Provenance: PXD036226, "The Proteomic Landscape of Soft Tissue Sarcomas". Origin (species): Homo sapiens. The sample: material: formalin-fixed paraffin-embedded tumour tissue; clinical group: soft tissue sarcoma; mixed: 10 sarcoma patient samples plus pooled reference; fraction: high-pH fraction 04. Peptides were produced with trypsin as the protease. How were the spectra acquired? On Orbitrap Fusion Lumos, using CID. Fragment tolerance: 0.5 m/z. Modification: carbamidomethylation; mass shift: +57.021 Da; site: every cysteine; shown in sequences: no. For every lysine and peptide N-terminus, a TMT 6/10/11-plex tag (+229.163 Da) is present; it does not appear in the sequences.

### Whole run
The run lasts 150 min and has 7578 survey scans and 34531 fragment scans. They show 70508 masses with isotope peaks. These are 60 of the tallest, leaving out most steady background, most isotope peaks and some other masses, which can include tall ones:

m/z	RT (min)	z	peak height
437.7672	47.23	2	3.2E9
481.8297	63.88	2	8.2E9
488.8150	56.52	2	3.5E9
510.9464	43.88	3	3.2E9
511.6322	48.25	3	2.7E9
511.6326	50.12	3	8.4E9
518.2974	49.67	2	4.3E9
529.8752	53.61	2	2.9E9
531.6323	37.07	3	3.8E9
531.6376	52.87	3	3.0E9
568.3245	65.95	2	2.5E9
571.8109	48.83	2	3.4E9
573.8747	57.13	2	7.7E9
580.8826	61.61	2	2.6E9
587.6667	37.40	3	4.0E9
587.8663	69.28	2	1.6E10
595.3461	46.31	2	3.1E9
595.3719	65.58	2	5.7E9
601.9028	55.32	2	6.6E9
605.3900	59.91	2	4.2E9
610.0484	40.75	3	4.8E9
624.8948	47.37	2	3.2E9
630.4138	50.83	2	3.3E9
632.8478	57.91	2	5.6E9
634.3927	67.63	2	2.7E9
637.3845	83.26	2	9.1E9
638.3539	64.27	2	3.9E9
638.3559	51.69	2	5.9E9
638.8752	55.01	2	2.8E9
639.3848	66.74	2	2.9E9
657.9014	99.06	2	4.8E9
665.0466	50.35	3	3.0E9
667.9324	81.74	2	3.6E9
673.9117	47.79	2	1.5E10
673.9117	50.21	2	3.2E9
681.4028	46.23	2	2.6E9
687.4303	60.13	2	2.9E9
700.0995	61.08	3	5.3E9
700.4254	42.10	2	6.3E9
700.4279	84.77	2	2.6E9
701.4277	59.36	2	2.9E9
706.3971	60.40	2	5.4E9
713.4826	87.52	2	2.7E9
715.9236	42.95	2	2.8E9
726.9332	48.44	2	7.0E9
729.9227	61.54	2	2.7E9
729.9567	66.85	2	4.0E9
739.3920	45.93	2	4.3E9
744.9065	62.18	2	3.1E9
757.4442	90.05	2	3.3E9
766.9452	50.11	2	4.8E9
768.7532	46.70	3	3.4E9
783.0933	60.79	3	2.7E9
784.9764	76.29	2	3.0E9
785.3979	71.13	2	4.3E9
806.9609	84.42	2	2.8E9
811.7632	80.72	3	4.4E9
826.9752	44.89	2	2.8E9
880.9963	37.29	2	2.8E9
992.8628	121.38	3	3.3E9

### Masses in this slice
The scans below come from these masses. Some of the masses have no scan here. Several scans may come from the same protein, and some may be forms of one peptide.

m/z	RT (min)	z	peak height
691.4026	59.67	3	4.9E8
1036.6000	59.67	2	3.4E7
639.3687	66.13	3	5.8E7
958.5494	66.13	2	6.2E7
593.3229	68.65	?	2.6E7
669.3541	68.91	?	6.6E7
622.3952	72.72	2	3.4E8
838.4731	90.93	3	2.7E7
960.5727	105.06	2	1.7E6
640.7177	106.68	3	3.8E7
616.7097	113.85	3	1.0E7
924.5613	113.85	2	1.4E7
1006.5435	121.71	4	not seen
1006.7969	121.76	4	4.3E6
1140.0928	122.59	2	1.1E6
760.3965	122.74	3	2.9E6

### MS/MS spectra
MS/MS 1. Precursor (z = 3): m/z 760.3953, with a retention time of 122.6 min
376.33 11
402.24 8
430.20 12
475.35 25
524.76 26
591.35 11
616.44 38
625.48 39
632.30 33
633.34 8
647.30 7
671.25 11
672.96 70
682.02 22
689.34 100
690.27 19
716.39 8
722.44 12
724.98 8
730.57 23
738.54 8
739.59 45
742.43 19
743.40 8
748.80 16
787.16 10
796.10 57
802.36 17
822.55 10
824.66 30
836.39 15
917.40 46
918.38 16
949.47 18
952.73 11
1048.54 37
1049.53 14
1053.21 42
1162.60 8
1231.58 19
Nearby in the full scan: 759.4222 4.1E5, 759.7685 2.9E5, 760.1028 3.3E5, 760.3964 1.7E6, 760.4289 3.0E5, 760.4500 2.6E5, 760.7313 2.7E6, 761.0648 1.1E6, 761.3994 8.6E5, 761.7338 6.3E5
First choice: DFVMNLVNSLDIGN[+0.9840]DNIR - 0.85; alternatively DFVMNLVNSLDIGNDN[+0.9840]IR - 0.10
Same sequence; the site is what is uncertain.
Annotation for the first candidate: 402.24: y3 | 632.30: y5 | 689.34: y6 | 802.36: y7 | 917.40: y8 | 1231.58: y11 | 616.44: y11(2+) | 591.35: b3 | 836.39: b5 | 949.47: b6 | 475.35: b6(2+) | 1048.54: b7 | 524.76: b7(2+) | 1162.60: b8 | 625.48: b9(2+) | 682.02: b10(2+) | 739.59: b11(2+) | 796.10: b12(2+) | 824.66: b13(2+) | 1053.21: b17(2+) | 671.25: y6-H2O | 672.96: b10-H2O(2+) | 730.57: b11-H2O(2+) | 787.16: b12-H2O(2+) | 722.44: b4 or y13(2+) | 633.34: y5 isotope | 690.27: y6 isotope | 918.38: y8 isotope | 1049.53: b7 isotope

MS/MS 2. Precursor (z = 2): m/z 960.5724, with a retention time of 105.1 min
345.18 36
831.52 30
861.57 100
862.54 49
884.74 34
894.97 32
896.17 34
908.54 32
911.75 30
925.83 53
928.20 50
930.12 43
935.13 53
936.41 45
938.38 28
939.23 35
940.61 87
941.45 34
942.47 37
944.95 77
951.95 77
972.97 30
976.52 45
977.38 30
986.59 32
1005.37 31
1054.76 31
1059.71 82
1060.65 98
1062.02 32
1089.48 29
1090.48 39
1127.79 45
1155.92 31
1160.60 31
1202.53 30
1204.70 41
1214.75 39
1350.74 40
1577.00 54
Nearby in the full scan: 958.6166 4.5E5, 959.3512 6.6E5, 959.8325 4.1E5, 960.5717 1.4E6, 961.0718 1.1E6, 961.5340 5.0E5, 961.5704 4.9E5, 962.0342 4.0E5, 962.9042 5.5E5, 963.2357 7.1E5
First choice: DIIFLLDGSANVGK - 0.90
Annotation: 861.57: y7 | 976.52: y8 | 1089.48: y9 | 1202.53: y10 | 345.18: b1 | 831.52: b5 | 1059.71: b7 | 951.95: prec-H2O(2+) | 862.54: y7 isotope | 977.38: y8 isotope

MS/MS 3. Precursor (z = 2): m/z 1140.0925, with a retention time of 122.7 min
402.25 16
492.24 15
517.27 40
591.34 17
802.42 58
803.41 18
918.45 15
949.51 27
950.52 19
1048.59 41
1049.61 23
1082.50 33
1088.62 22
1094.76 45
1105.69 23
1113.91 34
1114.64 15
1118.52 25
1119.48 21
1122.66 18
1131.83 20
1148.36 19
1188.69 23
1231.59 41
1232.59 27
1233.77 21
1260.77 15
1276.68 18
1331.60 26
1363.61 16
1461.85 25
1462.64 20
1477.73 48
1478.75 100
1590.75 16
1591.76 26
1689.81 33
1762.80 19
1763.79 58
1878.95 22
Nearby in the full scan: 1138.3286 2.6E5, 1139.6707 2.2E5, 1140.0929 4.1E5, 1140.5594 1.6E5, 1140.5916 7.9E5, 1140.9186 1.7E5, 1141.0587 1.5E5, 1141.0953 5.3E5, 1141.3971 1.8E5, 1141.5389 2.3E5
The same neutral mass as scan 1, at another charge and at about the same time. Shared peaks include scan 1's b3, b6, b7, y3, y7 and y11.
First choice: DFVMNLVNSLDIGN[+0.9840]DNIR - 0.90
Annotation: 402.25: y3 | 517.27: y4 | 802.42: y7 | 1231.59: y11 | 492.24: b2 | 591.34: b3 | 949.51: b6 | 1048.59: b7 | 1477.73: b11 | 1590.75: b12 | 1762.80: b14 | 803.41: y7 isotope | 950.52: b6 isotope | 1049.61: b7 isotope

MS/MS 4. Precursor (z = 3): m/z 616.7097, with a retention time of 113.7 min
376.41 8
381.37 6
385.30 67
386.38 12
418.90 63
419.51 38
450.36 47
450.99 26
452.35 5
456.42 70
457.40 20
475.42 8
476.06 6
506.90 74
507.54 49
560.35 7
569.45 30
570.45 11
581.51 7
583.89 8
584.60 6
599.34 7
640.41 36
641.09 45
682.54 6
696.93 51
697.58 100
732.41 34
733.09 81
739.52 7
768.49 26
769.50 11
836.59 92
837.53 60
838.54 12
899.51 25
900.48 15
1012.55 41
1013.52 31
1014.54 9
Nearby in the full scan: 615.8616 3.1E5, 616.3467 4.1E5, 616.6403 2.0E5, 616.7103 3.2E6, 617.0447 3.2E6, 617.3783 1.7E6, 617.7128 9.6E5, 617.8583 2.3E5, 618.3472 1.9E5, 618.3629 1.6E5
First choice: AAPLQ[+0.9840]GMLPGLLAPLR - 0.90
Annotation: 385.30: y3 | 456.42: y4 | 569.45: y5 | 682.54: y6 | 739.52: y7 | 836.59: y8 | 418.90: y8(2+) | 475.42: y9(2+) | 768.49: b6 | 899.51: b7 | 1012.55: b8 | 506.90: b8(2+) | 583.89: b10(2+) | 640.41: b11(2+) | 696.93: b12(2+) | 732.41: b13(2+) | 560.35: y11-H2O(2+) | 452.35: b3-NH3 | 386.38: y3 isotope | 457.40: y4 isotope | 570.45: y5 isotope | 769.50: b6 isotope | 900.48: b7 isotope | 1013.52: b8 isotope

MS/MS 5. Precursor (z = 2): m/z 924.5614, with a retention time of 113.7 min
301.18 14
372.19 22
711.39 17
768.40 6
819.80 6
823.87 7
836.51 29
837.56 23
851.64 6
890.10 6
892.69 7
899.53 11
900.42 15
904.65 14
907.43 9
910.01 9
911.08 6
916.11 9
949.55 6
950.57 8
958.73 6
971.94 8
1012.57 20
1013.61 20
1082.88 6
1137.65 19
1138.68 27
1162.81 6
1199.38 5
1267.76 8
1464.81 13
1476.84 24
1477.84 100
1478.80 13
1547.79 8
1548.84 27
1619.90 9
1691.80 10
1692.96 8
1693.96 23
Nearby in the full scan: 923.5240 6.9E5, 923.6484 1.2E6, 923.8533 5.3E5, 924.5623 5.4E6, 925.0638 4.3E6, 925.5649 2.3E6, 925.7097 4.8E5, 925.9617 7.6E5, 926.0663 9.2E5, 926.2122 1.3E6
The same neutral mass as scan 4, in a different charge state and at about the same time. The peaks in common include that scan's b6, b7, b8 and y8.
First choice: AAPLQ[+0.9840]GMLPGLLAPLR - 0.85; alternatively something unlisted - 0.15
Annotation: 836.51: y8 | 949.55: y9 | 1137.65: y11 | 1476.84: y14 | 1547.79: y15 | 301.18: b1 | 372.19: b2 | 711.39: b5 | 768.40: b6 | 899.53: b7 | 1012.57: b8 | 1138.68: a10

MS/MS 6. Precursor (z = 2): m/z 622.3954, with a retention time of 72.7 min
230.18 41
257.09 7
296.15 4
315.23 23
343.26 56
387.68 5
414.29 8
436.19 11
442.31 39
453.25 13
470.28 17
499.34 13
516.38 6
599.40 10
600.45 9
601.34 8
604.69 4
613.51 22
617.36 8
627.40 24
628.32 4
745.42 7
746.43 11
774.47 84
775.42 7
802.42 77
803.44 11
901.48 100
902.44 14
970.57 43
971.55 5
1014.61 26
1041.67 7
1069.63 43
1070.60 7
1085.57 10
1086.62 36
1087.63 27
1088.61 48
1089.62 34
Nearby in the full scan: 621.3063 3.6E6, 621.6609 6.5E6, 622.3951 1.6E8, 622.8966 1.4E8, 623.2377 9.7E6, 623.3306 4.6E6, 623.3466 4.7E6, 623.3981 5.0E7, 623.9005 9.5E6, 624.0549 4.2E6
First choice: LVGQFPVVR - 0.99
Annotation: 470.28: y4 | 617.36: y5 | 745.42: y6 | 802.42: y7 | 901.48: y8 | 343.26: b1 | 442.31: b2 | 499.34: b3 | 627.40: b4 | 774.47: b5 | 970.57: b7 | 1069.63: b8 | 257.09: y2-NH3 | 453.25: y4-NH3 | 315.23: a1 | 414.29: a2 | 746.43: a5 | 1041.67: a8 | 599.40: a4 or y5-H2O | 613.51: prec-H2O(2+) | 628.32: b4 isotope | 775.42: b5 isotope | 803.44: y7 isotope | 902.44: y8 isotope | 971.55: b7 isotope | 1070.60: b8 isotope

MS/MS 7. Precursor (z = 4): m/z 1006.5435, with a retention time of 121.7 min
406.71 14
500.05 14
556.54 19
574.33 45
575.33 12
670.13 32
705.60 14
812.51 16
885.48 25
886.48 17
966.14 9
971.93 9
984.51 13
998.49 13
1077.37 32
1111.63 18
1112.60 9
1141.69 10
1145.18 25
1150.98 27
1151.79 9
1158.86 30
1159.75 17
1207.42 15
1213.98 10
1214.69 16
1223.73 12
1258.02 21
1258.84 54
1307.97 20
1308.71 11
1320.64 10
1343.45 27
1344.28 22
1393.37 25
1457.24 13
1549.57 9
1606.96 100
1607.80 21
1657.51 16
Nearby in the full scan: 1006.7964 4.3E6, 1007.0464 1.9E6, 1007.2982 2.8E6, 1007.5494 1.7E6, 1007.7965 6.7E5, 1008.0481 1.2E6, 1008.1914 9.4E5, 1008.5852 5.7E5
First choice: LEIGQDLIQVAVAQYADTVRPEFYFN[+0.9840]THPTK - 0.60; alternatively LEIGQDLIQVAVAQ[+0.9840]YADTVRPEFYFNTHPTK - 0.10; alternatively something unlisted - 0.30
Same sequence; the site is what is uncertain.
Annotation for the first candidate: 574.33: y3 | 812.51: y5 | 406.71: y5(2+) | 1077.37: y16(2+) | 1158.86: y17(2+) | 1258.02: y19(2+) | 1307.97: y20(2+) | 1343.45: y21(2+) | 1457.24: y23(2+) | 885.48: b6 | 998.49: b7 | 500.05: b7(2+) | 1111.63: b8 | 670.13: b10(2+) | 705.60: b11(2+) | 1207.42: b20(2+) | 556.54: b8(2+) or y3-H2O | 971.93: b16(2+) or y23(3+) | 1320.64: b22(2+) or b10-H2O | 575.33: y3 isotope | 886.48: b6 isotope | 1112.60: b8 isotope

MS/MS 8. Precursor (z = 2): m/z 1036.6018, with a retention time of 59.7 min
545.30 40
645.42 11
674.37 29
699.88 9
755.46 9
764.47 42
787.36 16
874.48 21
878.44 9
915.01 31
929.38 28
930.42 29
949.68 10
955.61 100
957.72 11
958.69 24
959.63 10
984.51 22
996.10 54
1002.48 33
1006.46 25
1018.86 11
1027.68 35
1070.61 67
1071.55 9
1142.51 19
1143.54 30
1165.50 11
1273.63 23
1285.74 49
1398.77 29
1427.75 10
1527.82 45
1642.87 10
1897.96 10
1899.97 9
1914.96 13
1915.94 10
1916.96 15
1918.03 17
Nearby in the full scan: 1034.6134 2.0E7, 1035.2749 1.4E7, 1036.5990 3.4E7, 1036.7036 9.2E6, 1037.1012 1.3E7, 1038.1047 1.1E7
First choice: SLDEISQPAQELKR - 0.99
Annotation: 645.42: y3 | 1070.61: y7 | 1285.74: y9 | 1398.77: y10 | 699.88: y10(2+) | 1527.82: y11 | 764.47: y11(2+) | 1642.87: y12 | 878.44: y13(2+) | 545.30: b3 | 674.37: b4 | 787.36: b5 | 874.48: b6 | 1002.48: b7 | 1427.75: b11 | 1897.96: b13 | 949.68: b13(2+) | 755.46: y11-H2O(2+) | 984.51: b7-H2O | 1027.68: prec-H2O(2+) | 1071.55: y7 isotope

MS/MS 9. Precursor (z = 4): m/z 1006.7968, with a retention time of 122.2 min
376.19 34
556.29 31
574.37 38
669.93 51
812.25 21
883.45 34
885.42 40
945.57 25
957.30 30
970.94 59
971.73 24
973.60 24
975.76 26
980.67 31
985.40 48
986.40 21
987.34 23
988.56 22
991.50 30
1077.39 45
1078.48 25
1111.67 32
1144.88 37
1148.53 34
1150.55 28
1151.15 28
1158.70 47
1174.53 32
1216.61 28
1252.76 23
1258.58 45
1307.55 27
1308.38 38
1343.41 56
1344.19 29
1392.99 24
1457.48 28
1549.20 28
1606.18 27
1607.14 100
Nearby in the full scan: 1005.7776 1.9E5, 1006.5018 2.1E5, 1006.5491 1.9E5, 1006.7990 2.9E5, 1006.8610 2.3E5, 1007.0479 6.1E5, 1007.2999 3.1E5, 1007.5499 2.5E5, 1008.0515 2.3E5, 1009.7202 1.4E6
First choice: LEIGQDLIQVAVAQYADTVRPEFYFN[+0.9840]THPTK with an M+1 precursor - 0.85; alternatively LEIGQDLIQVAVAQ[+0.9840]YADTVRPEFYFNTHPTK with an M+1 precursor - 0.05
Annotation for the first candidate: 376.19: y1 | 574.37: y3 | 812.25: y5 | 1077.39: y16(2+) | 1158.70: y17(2+) | 1258.58: y19(2+) | 1307.55: y20(2+) | 1343.41: y21(2+) | 1392.99: y22(2+) | 885.42: b6 | 1111.67: b8 | 1549.20: b25(2+) | 1606.18: b26(2+) | 1216.61: b30(3+) | 1150.55: b28(3+) or y17-NH3(2+)

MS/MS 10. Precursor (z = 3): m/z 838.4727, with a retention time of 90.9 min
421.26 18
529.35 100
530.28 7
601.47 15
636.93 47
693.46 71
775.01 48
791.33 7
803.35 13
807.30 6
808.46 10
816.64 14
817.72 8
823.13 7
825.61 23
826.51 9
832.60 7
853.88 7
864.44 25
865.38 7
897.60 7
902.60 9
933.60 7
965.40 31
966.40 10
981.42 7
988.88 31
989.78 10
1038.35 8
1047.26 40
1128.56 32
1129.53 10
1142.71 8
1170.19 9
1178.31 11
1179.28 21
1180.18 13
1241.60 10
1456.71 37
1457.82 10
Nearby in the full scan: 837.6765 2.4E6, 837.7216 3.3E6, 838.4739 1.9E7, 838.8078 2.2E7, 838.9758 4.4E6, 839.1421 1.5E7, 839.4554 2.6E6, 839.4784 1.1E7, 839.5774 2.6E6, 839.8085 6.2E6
First choice: no confident match

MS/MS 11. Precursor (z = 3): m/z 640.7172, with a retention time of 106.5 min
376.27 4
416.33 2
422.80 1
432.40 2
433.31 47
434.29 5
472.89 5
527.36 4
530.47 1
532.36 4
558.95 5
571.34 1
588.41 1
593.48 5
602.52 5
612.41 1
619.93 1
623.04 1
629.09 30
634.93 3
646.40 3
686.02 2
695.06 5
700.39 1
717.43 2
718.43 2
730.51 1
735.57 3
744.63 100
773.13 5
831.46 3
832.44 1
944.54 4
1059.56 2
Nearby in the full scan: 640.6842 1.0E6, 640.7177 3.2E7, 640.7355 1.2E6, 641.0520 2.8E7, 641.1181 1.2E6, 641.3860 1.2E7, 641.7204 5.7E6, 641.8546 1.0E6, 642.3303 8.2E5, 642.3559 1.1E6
First choice: DIIFLLDGSANVGK - 0.99
Annotation: 376.27: y1 | 433.31: y2 | 532.36: y3 | 646.40: y4 | 571.34: b3 | 718.43: b4 | 831.46: b5 | 944.54: b6 | 1059.56: b7 | 558.95: b8(2+) | 695.06: b11(2+) | 744.63: b12(2+) | 773.13: b13(2+) | 629.09: b10-H2O(2+) | 735.57: b12-H2O(2+) | 434.29: y2 isotope | 832.44: b5 isotope

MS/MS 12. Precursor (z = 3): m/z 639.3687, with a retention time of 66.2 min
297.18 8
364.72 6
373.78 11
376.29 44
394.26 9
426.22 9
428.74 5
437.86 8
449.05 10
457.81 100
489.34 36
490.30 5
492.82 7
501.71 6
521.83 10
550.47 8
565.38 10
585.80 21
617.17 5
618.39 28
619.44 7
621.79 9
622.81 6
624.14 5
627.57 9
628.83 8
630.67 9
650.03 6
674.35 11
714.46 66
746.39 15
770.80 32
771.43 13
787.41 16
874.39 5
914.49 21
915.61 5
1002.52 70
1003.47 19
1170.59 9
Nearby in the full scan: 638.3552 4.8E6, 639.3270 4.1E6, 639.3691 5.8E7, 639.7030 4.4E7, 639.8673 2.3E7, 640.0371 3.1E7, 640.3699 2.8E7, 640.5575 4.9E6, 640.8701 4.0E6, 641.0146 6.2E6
Against scan 8, the neutral mass is about 156.10 Da lighter. Shared peaks include scan 8's b4, b5, b6 and b7. Moved by the same mass, divided by the ion's charge: that scan's y3 to 489.34 (y2 here), y7 to 914.49 (y6 here), y10(2+) to 621.79 (y9(2+) here).
First choice: SLDEISQPAQELK - 0.99
Annotation: 376.29: y1 | 489.34: y2 | 618.39: y3 | 746.39: y4 | 373.78: y4(2+) | 914.49: y6 | 457.81: y6(2+) | 521.83: y7(2+) | 565.38: y8(2+) | 621.79: y9(2+) | 674.35: b4 | 787.41: b5 | 394.26: b5(2+) | 874.39: b6 | 437.86: b6(2+) | 1002.52: b7 | 501.71: b7(2+) | 550.47: b8(2+) | 1170.59: b9 | 585.80: b9(2+) | 650.03: b10(2+) | 714.46: b11(2+) | 770.80: b12(2+) | 428.74: b6-H2O(2+) | 492.82: b7-H2O(2+) | 490.30: y2 isotope | 619.44: y3 isotope | 915.61: y6 isotope | 1003.47: b7 isotope

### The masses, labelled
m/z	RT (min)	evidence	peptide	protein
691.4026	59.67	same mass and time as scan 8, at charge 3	SLDEISQPAQELKR	COL6A3
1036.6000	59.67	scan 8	SLDEISQPAQELKR	COL6A3
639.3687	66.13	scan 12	SLDEISQPAQELK	COL6A3
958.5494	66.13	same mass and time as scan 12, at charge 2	SLDEISQPAQELK	COL6A3
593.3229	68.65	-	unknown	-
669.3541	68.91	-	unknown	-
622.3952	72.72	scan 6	LVGQFPVVR	COL6A3
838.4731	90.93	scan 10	unknown	-
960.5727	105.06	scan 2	DIIFLLDGSANVGK	COL6A3
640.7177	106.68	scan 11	DIIFLLDGSANVGK	COL6A3
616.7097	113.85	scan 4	AAPLQ[+0.9840]GMLPGLLAPLR	COL6A3
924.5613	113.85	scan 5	AAPLQ[+0.9840]GMLPGLLAPLR	COL6A3
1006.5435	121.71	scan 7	LEIGQDLIQVAVAQYADTVRPEFYFN[+0.9840]THPTK (uncertain)	COL6A3, if the peptide is right
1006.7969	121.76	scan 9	LEIGQDLIQVAVAQYADTVRPEFYFN[+0.9840]THPTK with an M+1 precursor	COL6A3
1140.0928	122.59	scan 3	DFVMNLVNSLDIGN[+0.9840]DNIR	COL6A3
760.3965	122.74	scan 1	DFVMNLVNSLDIGN[+0.9840]DNIR (site uncertain)	COL6A3

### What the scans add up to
- Scans 1, 2, 3, 4, 5, 6, 8, 9, 11 and 12: 7 peptides of Collagen alpha-3(VI) chain (COL6A3, P12111). These scans cover residues 475-505, 561-574, 610-625, 639-652, 660-677 and 848-856 of its 3177 residues. Scan 7 may belong here too.